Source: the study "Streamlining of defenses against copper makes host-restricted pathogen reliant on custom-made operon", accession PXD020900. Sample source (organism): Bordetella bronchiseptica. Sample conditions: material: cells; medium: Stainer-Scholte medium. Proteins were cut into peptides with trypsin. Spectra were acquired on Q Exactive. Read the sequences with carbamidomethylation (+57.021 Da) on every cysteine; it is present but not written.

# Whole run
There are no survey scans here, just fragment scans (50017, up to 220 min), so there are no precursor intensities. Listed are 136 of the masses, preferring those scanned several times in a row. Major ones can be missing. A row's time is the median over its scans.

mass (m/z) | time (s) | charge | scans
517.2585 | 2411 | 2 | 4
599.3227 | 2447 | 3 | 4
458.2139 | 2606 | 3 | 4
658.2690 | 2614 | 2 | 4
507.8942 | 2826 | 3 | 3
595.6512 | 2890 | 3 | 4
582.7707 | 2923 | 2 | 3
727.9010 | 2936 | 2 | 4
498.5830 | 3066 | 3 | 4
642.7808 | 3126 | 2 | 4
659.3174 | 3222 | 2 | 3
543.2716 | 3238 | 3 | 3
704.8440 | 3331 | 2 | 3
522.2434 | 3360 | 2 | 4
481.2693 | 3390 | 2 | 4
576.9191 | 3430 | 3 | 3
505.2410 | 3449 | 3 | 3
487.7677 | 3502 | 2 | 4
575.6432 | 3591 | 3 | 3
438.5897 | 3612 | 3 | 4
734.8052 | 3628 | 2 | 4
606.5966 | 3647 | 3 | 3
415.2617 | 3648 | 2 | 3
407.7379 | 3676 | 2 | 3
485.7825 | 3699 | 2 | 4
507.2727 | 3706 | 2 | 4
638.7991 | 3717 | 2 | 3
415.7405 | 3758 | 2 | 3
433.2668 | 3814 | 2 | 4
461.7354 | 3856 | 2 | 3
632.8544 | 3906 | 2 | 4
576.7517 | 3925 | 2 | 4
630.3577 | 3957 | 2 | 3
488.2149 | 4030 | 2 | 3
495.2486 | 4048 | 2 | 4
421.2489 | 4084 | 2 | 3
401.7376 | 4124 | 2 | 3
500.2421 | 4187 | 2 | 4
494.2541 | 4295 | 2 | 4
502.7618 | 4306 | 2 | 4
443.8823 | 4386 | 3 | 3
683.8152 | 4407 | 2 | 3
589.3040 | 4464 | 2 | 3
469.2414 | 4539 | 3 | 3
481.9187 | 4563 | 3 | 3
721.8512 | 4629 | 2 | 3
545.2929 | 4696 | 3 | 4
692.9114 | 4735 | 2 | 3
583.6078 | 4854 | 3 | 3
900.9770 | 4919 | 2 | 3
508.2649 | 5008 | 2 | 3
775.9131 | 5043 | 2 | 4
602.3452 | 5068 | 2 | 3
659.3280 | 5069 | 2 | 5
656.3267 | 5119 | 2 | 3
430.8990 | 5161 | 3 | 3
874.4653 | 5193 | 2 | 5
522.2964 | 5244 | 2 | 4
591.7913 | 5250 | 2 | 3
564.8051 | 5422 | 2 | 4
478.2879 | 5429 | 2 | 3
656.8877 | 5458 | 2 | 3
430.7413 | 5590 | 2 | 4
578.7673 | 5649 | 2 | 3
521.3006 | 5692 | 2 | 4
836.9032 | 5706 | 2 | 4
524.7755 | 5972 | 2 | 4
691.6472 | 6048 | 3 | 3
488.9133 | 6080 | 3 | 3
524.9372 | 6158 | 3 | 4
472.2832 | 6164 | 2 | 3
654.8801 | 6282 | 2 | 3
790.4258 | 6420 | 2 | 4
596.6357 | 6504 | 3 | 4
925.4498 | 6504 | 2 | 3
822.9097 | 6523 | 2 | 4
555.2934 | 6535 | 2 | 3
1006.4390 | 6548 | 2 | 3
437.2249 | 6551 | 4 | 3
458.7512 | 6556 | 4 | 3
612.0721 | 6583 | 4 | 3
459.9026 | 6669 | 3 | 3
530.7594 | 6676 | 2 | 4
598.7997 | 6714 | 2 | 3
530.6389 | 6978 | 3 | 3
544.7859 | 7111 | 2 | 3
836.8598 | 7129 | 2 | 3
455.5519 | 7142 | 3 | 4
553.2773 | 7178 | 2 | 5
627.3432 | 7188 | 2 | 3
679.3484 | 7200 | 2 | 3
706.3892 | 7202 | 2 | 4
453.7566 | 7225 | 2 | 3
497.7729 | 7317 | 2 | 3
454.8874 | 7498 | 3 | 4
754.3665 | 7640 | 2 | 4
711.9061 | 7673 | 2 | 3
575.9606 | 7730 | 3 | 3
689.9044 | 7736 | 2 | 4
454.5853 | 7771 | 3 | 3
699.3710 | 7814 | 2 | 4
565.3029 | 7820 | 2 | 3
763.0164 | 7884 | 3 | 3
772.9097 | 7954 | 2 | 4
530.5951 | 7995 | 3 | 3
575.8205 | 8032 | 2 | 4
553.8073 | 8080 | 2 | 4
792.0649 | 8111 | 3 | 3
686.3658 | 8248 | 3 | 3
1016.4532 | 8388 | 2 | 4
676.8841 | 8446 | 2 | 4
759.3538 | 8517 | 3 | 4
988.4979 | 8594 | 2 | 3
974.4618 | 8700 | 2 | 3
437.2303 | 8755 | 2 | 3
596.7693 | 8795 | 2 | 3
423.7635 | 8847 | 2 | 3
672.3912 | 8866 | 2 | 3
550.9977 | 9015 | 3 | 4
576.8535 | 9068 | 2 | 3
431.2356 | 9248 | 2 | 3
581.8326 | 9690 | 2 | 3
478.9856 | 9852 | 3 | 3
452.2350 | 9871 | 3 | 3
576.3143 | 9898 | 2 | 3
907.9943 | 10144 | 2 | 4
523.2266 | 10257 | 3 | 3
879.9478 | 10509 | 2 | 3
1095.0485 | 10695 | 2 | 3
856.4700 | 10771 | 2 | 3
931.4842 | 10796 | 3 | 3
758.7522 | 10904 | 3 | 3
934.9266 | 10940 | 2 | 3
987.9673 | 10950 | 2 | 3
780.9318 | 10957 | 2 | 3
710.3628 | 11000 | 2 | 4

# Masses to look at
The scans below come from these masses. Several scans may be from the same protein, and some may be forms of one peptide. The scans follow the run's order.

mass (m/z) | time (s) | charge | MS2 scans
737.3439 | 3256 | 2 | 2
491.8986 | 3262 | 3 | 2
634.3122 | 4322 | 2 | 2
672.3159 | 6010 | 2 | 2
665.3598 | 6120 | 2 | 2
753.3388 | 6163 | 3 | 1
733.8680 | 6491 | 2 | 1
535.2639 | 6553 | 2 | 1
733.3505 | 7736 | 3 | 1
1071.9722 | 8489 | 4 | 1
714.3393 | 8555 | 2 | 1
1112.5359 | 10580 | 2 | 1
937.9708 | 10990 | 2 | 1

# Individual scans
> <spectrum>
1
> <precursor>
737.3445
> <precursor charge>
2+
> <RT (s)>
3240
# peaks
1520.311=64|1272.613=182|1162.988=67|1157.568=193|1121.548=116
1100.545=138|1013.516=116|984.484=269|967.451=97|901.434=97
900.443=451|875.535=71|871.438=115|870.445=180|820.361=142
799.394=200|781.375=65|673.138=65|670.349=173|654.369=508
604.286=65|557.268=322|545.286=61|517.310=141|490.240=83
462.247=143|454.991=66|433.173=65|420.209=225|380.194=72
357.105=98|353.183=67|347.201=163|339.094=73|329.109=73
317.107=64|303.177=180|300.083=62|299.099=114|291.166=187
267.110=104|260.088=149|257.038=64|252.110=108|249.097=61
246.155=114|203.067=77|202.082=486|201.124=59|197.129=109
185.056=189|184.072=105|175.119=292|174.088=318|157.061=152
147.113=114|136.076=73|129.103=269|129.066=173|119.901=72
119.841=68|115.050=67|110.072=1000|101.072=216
Leading candidate: NSDGSLTELHEGSK
How sure: 99%
Other contenders: n/a
From: Type I secretion C-terminal target domain protein, VC_A0849 subclass family (L490_0941, A0ABR4RGS8)
Peak annotations: 110.07 imm. H, 202.08 b2, 900.44 y8, 557.27 y5, 174.09 a2, 129.10 y1-H2O, 420.21 y4, 799.39 y7, 1157.57 y11, 185.06 b2-NH3, 291.17 y3, 1272.61 y12, 670.35 y6, 260.09 int. SDG, 1100.55 y10, 1013.52 y9, 147.11 y1, 299.10 b3-H2O, 184.07 b2-H2O, 267.11 int. HE, 357.11 b4-NH3, 203.07 int. SD, 380.19 int. ELH, 781.38 y7-H2O, 317.11 b3, 300.08 b3-NH3, 249.10 int. HE-H2O, 201.12 int. SL

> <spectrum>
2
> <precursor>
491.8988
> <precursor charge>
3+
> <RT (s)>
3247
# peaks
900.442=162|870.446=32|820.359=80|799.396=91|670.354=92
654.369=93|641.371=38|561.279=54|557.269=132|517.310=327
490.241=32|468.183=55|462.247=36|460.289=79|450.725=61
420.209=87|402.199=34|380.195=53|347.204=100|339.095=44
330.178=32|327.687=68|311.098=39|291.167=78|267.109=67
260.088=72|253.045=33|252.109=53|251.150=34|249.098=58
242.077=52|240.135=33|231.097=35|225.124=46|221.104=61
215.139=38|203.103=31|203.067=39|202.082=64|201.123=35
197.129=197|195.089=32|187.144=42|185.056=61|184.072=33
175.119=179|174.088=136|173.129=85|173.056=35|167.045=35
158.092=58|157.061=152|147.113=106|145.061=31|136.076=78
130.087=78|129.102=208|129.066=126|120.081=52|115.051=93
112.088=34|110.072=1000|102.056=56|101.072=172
The same neutral mass as scan 1, in a different charge state and at about the same time. Recurring here: that scan's b2, y1, y3, y4, y5, y6, y7 and y8.
Leading candidate: NSDGSLTELHEGSK
How sure: 99%
Other contenders: n/a
From: Type I secretion C-terminal target domain protein, VC_A0849 subclass family (L490_0941, A0ABR4RGS8)
Peak annotations: 110.07 imm. H, 129.10 y1-H2O, 900.44 y8, 174.09 a2, 557.27 y5, 147.11 y1, 670.35 y6, 799.40 y7, 420.21 y4, 130.09 y1-NH3, 291.17 y3, 260.09 int. SDG, 202.08 b2, 450.73 y8^2, 185.06 b2-NH3, 102.06 imm. E, 380.20 int. ELH, 242.08 int. SDG-H2O, 402.20 y4-H2O, 184.07 b2-H2O

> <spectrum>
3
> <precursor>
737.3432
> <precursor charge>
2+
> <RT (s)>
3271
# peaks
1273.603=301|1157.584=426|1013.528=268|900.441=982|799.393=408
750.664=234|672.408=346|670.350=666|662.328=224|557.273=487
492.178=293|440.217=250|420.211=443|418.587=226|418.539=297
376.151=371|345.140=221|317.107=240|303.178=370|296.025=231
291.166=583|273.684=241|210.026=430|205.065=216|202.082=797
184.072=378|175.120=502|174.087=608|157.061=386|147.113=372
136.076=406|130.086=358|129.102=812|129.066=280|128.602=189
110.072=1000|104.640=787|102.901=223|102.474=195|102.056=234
The same precursor as scan 1. The peaks in common include scan 1's y3, y4, y5, y6, y7, y8, y9 and y11.
Leading candidate: NSDGSLTELHEGSK
How sure: 99%
Other contenders: n/a
From: Type I secretion C-terminal target domain protein, VC_A0849 subclass family (L490_0941, A0ABR4RGS8)
Peak annotations: 110.07 imm. H, 900.44 y8, 129.10 y1-H2O, 202.08 b2, 670.35 y6, 174.09 a2, 291.17 y3, 557.27 y5, 420.21 y4, 1157.58 y11, 799.39 y7, 184.07 b2-H2O, 147.11 y1, 130.09 y1-NH3, 1013.53 y9, 317.11 b3, 102.06 imm. E

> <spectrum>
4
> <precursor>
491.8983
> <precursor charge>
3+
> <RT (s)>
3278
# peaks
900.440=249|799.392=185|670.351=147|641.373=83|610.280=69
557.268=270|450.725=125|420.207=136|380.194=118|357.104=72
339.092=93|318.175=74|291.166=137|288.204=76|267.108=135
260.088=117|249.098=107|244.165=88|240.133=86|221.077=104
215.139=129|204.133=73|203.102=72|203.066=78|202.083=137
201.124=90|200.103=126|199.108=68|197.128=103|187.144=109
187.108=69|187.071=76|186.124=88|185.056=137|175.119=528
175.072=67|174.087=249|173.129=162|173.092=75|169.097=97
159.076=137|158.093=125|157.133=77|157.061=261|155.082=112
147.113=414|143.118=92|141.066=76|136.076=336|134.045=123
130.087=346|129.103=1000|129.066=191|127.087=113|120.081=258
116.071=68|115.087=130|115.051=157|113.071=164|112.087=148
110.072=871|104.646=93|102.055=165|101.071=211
The same neutral mass as scan 3, in a different charge state and at about the same time. Shared peaks include scan 3's b2, y1, y3, y4, y5, y6, y7 and y8.
Leading candidate: NSDGSLTELHEGSK
How sure: 98%
Other contenders: n/a
From: Type I secretion C-terminal target domain protein, VC_A0849 subclass family (L490_0941, A0ABR4RGS8)
Peak annotations: 129.10 y1-H2O, 110.07 imm. H, 147.11 y1, 130.09 y1-NH3, 557.27 y5, 174.09 a2, 900.44 y8, 799.39 y7, 102.06 imm. E, 670.35 y6, 185.06 b2-NH3, 291.17 y3, 202.08 b2, 420.21 y4, 450.73 y8^2, 380.19 int. ELH, 260.09 int. SDG, 357.10 b4-NH3

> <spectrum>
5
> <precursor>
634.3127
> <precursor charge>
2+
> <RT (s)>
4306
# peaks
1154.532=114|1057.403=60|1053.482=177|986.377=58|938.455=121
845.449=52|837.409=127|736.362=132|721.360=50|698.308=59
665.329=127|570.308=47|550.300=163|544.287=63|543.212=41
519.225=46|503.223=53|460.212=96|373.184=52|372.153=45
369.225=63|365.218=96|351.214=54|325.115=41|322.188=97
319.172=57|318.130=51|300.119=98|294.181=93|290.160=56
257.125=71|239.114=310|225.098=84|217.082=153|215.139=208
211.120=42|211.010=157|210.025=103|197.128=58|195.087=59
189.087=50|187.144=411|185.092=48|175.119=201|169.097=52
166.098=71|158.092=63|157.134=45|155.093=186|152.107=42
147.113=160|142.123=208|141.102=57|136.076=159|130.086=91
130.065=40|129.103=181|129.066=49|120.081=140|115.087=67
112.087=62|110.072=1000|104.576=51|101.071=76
Leading candidate: ITDTTADGQAFK
How sure: 99%
Other contenders: n/a
From: Type I secretion C-terminal target domain protein, VC_A0849 subclass family (L490_0941, A0ABR4RGS8)
Peak annotations: 187.14 a2, 215.14 b2, 129.10 y1-H2O, 1053.48 y10, 550.30 y5, 147.11 y1, 120.08 imm. F, 736.36 y7, 837.41 y8, 665.33 y6, 938.46 y9, 1154.53 y11, 300.12 int. TDT-H2O, 365.22 y3, 294.18 y2, 130.09 y1-NH3, 101.07 imm. Q, 257.13 int. GQA, 197.13 b2-H2O, 318.13 int. TDT, 372.15 int. ADGQ

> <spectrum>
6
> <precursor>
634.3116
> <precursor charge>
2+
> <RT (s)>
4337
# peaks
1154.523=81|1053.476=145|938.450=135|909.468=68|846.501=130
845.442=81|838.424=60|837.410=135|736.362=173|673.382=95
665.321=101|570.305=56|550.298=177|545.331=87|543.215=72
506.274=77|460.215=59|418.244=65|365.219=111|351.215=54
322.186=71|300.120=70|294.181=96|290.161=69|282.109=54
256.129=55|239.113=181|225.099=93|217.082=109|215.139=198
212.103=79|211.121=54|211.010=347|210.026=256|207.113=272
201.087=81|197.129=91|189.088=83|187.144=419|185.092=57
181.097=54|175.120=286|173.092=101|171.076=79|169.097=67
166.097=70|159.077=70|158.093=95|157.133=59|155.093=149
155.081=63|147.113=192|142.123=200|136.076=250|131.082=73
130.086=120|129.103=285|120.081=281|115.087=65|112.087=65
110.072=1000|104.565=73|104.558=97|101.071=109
Same precursor as scan 5. Shared peaks include that scan's y3, y5, y6, y7, y8, y9, y10 and y11.
Leading candidate: ITDTTADGQAFK
How sure: 99%
Other contenders: n/a
From: Type I secretion C-terminal target domain protein, VC_A0849 subclass family (L490_0941, A0ABR4RGS8)
Peak annotations: 187.14 a2, 129.10 y1-H2O, 120.08 imm. F, 215.14 b2, 147.11 y1, 550.30 y5, 736.36 y7, 1053.48 y10, 938.45 y9, 837.41 y8, 130.09 y1-NH3, 365.22 y3, 101.07 imm. Q, 665.32 y6, 294.18 y2, 197.13 b2-H2O, 1154.52 y11

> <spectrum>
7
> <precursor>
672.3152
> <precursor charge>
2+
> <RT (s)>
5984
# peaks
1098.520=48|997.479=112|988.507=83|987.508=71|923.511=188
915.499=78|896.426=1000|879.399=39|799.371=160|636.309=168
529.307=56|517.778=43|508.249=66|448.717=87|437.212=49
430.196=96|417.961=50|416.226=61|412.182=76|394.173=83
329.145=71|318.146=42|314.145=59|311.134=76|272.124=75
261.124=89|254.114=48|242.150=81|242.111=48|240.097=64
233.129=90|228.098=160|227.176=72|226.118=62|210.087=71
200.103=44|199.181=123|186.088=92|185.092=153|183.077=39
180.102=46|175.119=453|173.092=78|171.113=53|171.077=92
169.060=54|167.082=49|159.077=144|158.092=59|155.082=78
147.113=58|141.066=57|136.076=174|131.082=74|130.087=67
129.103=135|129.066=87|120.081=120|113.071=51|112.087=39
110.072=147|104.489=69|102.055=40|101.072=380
Leading candidate: ASSTTPYGAAFDR
How sure: 99%
Other contenders: n/a
From: Type I secretion C-terminal target domain protein, VC_A0849 subclass family (L490_0941, A0ABR4RGS8)
Peak annotations: 896.43 y8, 175.12 y1, 101.07 int. GA-CO, 136.08 imm. Y, 636.31 y6, 799.37 y7, 228.10 b3-H2O, 159.08 b2, 120.08 imm. F, 997.48 y9, 430.20 b5-H2O, 233.13 int. PY-CO, 261.12 int. PY, 448.72 y8^2, 129.07 int. GA, 131.08 a2, 329.15 b4-H2O, 508.25 y4, 158.09 y1-NH3, 141.07 b2-H2O, 437.21 y3, 1098.52 y10, 200.10 int. GAA, 318.15 int. PYG, 879.40 y8-NH3, 112.09 imm. R-NH3

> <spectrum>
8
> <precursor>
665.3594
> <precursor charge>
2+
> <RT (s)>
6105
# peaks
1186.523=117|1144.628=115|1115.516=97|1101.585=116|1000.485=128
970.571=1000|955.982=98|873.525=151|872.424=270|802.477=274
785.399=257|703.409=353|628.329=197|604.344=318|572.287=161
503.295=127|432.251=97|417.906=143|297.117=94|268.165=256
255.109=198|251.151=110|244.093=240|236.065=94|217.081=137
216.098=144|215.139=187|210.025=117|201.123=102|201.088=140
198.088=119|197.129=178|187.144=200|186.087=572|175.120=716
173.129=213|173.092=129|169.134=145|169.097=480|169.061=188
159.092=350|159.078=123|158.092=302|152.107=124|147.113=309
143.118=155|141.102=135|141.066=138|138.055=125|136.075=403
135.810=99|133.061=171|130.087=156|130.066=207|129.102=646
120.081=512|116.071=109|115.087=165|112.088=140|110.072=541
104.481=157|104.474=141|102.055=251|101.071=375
Leading candidate: ANSSPAVVTAVTGR
How sure: 99%
Other contenders: n/a
From: Type I secretion C-terminal target domain protein, VC_A0849 subclass family (L490_0941, A0ABR4RGS8)
Peak annotations: 970.57 y10, 175.12 y1, 186.09 b2, 703.41 y7, 604.34 y6, 158.09 a2, 802.48 y8, 268.17 int. PAV, 255.11 b3-H2O, 169.06 b2-NH3, 873.53 y9, 112.09 imm. R-NH3, 503.30 y5, 1144.63 y12, 432.25 y4
Probable co-eluting peptide: LTDQSGGVFYSR, charge 2, m/z 665.33; its peaks: 215.14 b2, 572.29 y4, 785.40 y7, 872.42 y8, 1000.49 y9, 1115.52 y10

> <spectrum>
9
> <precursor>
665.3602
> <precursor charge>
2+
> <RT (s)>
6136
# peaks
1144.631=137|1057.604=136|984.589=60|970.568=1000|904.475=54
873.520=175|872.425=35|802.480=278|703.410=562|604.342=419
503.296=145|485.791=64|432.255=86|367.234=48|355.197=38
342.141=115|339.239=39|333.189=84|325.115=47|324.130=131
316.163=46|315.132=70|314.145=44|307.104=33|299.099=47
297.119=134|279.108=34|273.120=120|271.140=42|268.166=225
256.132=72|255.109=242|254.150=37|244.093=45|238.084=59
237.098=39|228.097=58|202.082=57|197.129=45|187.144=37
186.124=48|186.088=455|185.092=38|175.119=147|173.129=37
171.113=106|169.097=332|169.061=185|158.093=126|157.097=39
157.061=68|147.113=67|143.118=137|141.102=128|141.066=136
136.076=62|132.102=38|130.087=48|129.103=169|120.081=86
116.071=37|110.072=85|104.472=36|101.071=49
The same precursor as scan 8. Recurring here: that scan's y4, y5, y6, y7, y8, y9, y10 and y12.
Leading candidate: ANSSPAVVTAVTGR
How sure: 99%
Other contenders: n/a
From: Type I secretion C-terminal target domain protein, VC_A0849 subclass family (L490_0941, A0ABR4RGS8)
Peak annotations: 970.57 y10, 703.41 y7, 186.09 b2, 604.34 y6, 169.10 int. PA, 802.48 y8, 255.11 b3-H2O, 268.17 int. PAV, 169.06 b2-NH3, 873.52 y9, 175.12 y1, 503.30 y5, 143.12 int. AV-CO, 1144.63 y12, 1057.60 y11, 141.10 int. PA-CO, 158.09 a2, 273.12 b3, 342.14 b4-H2O, 171.11 int. AV, 432.26 y4, 333.19 y3, 256.13 int. SPA, 485.79 y10^2, 202.08 int. NS, 367.23 int. PAVV, 316.16 y3-NH3, 157.10 int. SP-CO, 355.20 int. SPAV, 185.09 int. SP

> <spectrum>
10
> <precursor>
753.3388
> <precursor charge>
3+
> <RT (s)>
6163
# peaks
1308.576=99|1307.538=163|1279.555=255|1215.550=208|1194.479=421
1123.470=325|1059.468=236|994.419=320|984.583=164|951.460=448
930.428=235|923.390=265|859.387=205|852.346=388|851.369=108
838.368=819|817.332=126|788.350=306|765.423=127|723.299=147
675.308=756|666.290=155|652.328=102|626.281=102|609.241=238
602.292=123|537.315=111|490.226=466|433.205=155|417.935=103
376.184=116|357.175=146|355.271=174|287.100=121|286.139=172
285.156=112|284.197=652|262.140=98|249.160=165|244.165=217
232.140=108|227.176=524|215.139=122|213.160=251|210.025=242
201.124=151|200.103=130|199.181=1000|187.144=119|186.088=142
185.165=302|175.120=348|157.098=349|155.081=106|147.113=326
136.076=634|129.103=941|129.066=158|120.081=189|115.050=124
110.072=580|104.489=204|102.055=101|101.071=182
Leading candidate: GGNDELHGGAGNDILYGQGGNDK
How sure: 99%
Other contenders: n/a
From: Type I secretion C-terminal target domain protein, VC_A0849 subclass family (L490_0941, A0ABR4RGS8)
Peak annotations: 129.10 y1-H2O, 838.37 y8, 675.31 y7, 136.08 imm. Y, 110.07 imm. H, 490.23 y5, 951.46 y9, 1194.48 b13, 147.11 y1, 101.07 imm. Q, 433.21 y4, 723.30 b7, 186.09 int. GGA, 115.05 b2, 287.10 int. GND, 376.18 y3, 102.06 imm. E, 262.14 y2
Probable co-eluting peptide: LIGVEAAGEGM(ox)ETGR, charge 2, m/z 753.36; its peaks: 175.12 y1, 227.18 b2, 232.14 y2, 284.20 b3, 666.29 y6, 923.39 y9, 1123.47 y11, 1279.56 y13

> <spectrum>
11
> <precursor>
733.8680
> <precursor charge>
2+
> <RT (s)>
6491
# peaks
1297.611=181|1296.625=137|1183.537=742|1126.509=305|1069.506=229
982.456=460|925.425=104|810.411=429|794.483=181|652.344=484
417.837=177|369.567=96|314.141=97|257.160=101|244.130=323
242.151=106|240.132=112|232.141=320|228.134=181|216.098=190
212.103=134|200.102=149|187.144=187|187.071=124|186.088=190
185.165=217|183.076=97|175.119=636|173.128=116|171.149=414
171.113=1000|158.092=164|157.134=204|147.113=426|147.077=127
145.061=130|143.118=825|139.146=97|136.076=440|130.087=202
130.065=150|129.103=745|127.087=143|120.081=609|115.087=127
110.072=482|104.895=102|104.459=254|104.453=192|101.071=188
Leading candidate: AVIGGSGDSAGSSFVR
How sure: 99%
Other contenders: n/a
From: Type I secretion C-terminal target domain protein, VC_A0849 subclass family (L490_0941, A0ABR4RGS8)
Peak annotations: 171.11 b2, 143.12 a2, 1183.54 y13, 175.12 y1, 120.08 imm. F, 652.34 y6, 982.46 y10, 810.41 y8, 1126.51 y12, 1069.51 y11, 216.10 int. SAG, 228.13 int. IGG, 158.09 y1-NH3, 1296.63 y14, 145.06 int. GS, 925.43 y9, 257.16 y2-NH3

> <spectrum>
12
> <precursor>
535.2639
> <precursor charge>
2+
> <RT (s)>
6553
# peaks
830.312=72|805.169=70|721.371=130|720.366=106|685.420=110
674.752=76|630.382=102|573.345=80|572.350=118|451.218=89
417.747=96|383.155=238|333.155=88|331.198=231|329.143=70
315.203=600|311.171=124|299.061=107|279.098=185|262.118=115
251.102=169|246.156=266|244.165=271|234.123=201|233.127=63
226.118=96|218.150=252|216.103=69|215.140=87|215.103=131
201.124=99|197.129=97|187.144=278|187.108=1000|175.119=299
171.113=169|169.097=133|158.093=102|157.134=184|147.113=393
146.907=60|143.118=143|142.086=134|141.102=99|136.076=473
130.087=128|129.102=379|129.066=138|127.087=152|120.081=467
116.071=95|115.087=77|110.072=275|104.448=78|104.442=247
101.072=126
Leading candidate: DVDYYVPAK
How sure: 45%
Other contenders: n/a
From: Cytochrome o ubiquinol oxidase, subunit I (cyoB_1, A0ABR4RB97), if the peptide is right
Peak annotations: 187.11 a2, 315.20 y3, 136.08 imm. Y, 147.11 y1, 129.10 y1-H2O, 218.15 y2, 215.10 b2, 130.09 y1-NH3, 201.12 y2-NH3

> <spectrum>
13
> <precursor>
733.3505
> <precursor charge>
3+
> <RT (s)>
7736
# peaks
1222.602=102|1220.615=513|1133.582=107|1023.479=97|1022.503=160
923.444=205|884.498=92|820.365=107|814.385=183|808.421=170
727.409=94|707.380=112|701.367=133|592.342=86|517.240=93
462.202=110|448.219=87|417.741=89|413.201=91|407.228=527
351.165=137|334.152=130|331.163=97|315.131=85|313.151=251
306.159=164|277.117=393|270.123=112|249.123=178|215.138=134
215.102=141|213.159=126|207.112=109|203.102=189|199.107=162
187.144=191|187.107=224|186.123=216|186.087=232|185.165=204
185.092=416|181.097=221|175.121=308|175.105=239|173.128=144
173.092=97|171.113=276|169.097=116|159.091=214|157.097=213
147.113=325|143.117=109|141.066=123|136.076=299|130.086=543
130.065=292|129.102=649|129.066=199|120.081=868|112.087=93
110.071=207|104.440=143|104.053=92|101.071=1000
Leading candidate: TTQWFEGQPTVDSEGKPYK
How sure: 99%
Other contenders: n/a
From: Type I secretion C-terminal target domain protein, VC_A0849 subclass family (L490_0941, A0ABR4RGS8)
Peak annotations: 101.07 imm. Q, 120.08 imm. F, 129.10 y1-H2O, 130.09 y1-NH3, 407.23 y3, 1220.62 y11, 185.09 b2-H2O, 147.11 y1, 136.08 imm. Y, 313.15 b3-H2O, 175.11 a2, 159.09 imm. W, 923.44 y8, 203.10 b2, 808.42 y7, 1022.50 y9, 331.16 b3, 517.24 b4, 413.20 int. PTVD, 592.34 y5, 315.13 int. EGQ

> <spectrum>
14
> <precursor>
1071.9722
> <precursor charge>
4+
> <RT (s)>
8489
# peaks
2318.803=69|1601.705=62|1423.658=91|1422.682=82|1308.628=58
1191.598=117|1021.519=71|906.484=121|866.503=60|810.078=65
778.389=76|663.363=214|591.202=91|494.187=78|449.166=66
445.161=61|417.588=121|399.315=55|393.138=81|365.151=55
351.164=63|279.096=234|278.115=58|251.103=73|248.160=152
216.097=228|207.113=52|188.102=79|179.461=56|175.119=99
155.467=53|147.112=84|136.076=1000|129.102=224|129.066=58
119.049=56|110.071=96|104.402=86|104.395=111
Leading candidate: YDNTGGYYTGGQETHVNFSGNSNANNVNTWDKDGTGTVTK isolated at M+1
How sure: 15%
Other contenders: YDNTGGYYTGGQETHVNFSGNSNANNVN(deam)TWDKDGTGTVTK [15%]; YDNTGGYYTGGQETHVN(deam)FSGNSNANNVNTWDKDGTGTVTK [10%]; YDNTGGYYTGGQETHVNFSGNSNAN(deam)NVNTWDKDGTGTVTK [10%]
The extra dalton could be deamidation or an isotope peak.
From: Type I secretion C-terminal target domain protein, VC_A0849 subclass family (L490_0941, A0ABR4RGS8), if the peptide is right
Peak annotations under the best match: 136.08 imm. Y, 279.10 b2, 216.10 int. NT, 129.10 y1-H2O, 663.36 y7, 248.16 y2, 906.48 y9, 110.07 imm. H, 591.20 b6-NH3, 147.11 y1, 1422.68 y13, 393.14 b3, 188.10 int. NT-CO, 494.19 b4, 778.39 y8, 251.10 a2, 1021.52 y10, 1308.63 y12

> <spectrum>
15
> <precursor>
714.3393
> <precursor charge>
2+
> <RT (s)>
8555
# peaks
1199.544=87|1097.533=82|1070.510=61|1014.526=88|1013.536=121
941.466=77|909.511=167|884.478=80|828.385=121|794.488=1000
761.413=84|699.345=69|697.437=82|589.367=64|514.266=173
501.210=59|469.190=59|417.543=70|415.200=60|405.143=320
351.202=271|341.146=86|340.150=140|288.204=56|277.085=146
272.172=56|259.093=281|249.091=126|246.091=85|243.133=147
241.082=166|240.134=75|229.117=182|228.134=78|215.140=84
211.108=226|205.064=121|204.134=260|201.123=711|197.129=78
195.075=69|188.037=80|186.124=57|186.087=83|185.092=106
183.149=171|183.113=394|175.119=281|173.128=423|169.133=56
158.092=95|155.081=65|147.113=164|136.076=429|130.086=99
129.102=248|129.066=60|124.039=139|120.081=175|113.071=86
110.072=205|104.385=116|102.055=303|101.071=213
Leading candidate: EVEEIENAYFGK
How sure: 99%
Other contenders: n/a
From: Cytochrome o ubiquinol oxidase, subunit I (cyoB_1, A0ABR4RB97)
Peak annotations: 201.12 a2, 136.08 imm. Y, 102.06 a1, 351.20 y3, 204.13 y2, 129.10 y1-H2O, 211.11 b2-H2O, 229.12 b2, 120.08 imm. F, 514.27 y4, 147.11 y1, 340.15 b3-H2O, 828.39 y7, 130.09 y1-NH3, 1199.54 y10, 941.47 y8, 699.35 y6, 1070.51 y9, 469.19 b4-H2O, 186.12 y2-H2O
Probable co-eluting peptide: M(ox)EQIDPPALAVAR, charge 2, m/z 713.87; its peaks: 175.12 y1, 277.09 b2, 405.14 b3, 697.44 y7, 794.49 y8, 909.51 y9

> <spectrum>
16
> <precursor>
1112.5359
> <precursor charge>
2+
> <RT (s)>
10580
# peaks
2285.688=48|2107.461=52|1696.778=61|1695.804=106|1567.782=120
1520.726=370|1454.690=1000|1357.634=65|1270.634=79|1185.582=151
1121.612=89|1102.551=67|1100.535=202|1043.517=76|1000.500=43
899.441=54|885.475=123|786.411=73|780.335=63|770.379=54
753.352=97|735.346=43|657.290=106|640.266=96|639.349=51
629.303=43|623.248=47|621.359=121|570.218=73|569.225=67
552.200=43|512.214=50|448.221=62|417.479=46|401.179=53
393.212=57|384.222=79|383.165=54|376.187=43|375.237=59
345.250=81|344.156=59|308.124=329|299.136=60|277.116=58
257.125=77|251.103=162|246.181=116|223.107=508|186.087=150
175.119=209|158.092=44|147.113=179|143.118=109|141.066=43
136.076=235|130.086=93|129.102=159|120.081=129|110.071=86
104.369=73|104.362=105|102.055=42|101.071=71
Leading candidate: ANASGQGALPGDGQDVFTYTVR
How sure: 99%
Other contenders: n/a
From: Type I secretion C-terminal target domain protein, VC_A0849 subclass family (L490_0941, A0ABR4RGS8)
Peak annotations: 1454.69 y13, 136.08 imm. Y, 175.12 y1, 1185.58 y10, 186.09 b2, 120.08 imm. F, 885.48 y7, 1567.78 y14, 1695.80 y16, 657.29 b8, 753.35 b9-NH3, 640.27 b8-NH3, 257.13 b3, 786.41 y6, 570.22 int. PGDGQD, 101.07 imm. Q, 569.23 b7-NH3, 1357.63 y12, 344.16 b4, 375.24 y3, 770.38 b9, 383.17 b5-H2O, 401.18 b5, 639.35 y5, 512.21 b6-NH3, 158.09 a2, 629.30 a8, 1000.50 y8

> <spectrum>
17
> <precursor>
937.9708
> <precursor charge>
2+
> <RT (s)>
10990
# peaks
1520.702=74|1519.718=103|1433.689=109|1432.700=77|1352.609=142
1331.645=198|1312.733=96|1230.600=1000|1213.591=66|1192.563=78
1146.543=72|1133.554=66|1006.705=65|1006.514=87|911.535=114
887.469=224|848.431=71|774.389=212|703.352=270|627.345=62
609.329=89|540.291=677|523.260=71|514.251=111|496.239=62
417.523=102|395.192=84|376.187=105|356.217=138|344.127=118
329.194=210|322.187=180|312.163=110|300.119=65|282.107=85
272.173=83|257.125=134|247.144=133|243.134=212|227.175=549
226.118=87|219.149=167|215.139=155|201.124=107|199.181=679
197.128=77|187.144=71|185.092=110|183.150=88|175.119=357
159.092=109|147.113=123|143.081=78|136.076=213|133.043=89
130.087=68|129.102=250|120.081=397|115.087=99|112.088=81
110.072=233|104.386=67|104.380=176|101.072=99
Leading candidate: ILESTTPMDLAYPNPGR
How sure: 99%
Other contenders: n/a
From: Type I secretion C-terminal target domain protein, VC_A0849 subclass family (L490_0941, A0ABR4RGS8)
Peak annotations: 1230.60 y11, 199.18 a2, 540.29 y5, 227.18 b2, 175.12 y1, 703.35 y6, 887.47 y8, 136.08 imm. Y, 243.13 int. LE, 774.39 y7, 329.19 y3, 1331.65 y12, 215.14 int. LE-CO, 356.22 b3, 344.13 int. PMD, 312.16 y3-NH3, 1519.72 y14, 112.09 imm. R-NH3, 1432.70 b13, 523.26 y5-NH3, 1133.55 y10

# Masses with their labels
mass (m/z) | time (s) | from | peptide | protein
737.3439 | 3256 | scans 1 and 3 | NSDGSLTELHEGSK | Type I secretion C-terminal target domain protein, VC_A0849 subclass family (A0ABR4RGS8)
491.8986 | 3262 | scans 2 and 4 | NSDGSLTELHEGSK | Type I secretion C-terminal target domain protein, VC_A0849 subclass family (A0ABR4RGS8)
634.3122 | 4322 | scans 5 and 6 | ITDTTADGQAFK | Type I secretion C-terminal target domain protein, VC_A0849 subclass family (A0ABR4RGS8)
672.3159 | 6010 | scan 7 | ASSTTPYGAAFDR | Type I secretion C-terminal target domain protein, VC_A0849 subclass family (A0ABR4RGS8)
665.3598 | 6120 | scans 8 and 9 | ANSSPAVVTAVTGR | Type I secretion C-terminal target domain protein, VC_A0849 subclass family (A0ABR4RGS8)
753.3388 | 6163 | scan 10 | GGNDELHGGAGNDILYGQGGNDK | Type I secretion C-terminal target domain protein, VC_A0849 subclass family (A0ABR4RGS8)
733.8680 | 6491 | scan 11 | AVIGGSGDSAGSSFVR | Type I secretion C-terminal target domain protein, VC_A0849 subclass family (A0ABR4RGS8)
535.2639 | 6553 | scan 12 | DVDYYVPAK (only a guess) | Cytochrome o ubiquinol oxidase, subunit I (A0ABR4RB97), if the peptide is right
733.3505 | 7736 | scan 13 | TTQWFEGQPTVDSEGKPYK | Type I secretion C-terminal target domain protein, VC_A0849 subclass family (A0ABR4RGS8)
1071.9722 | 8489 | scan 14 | YDNTGGYYTGGQETHVNFSGNSNANNVNTWDKDGTGTVTK isolated at M+1 (only a guess) | Type I secretion C-terminal target domain protein, VC_A0849 subclass family (A0ABR4RGS8), if the peptide is right
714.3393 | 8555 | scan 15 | EVEEIENAYFGK | Cytochrome o ubiquinol oxidase, subunit I (A0ABR4RB97)
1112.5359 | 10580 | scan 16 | ANASGQGALPGDGQDVFTYTVR | Type I secretion C-terminal target domain protein, VC_A0849 subclass family (A0ABR4RGS8)
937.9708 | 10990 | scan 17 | ILESTTPMDLAYPNPGR | Type I secretion C-terminal target domain protein, VC_A0849 subclass family (A0ABR4RGS8)

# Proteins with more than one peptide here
- Scans 1, 2, 3, 4, 5, 6, 7, 8, 9, 10, 11, 13, 16 and 17: 9 peptides of Type I secretion C-terminal target domain protein, VC_A0849 subclass family (L490_0941, A0ABR4RGS8). These scans cover residues 2-15, 20-33, 114-129, 133-149, 1119-1140, 1280-1311, 1406-1417 and 1625-1647 of its 1813 residues. Scan 14 may belong here too.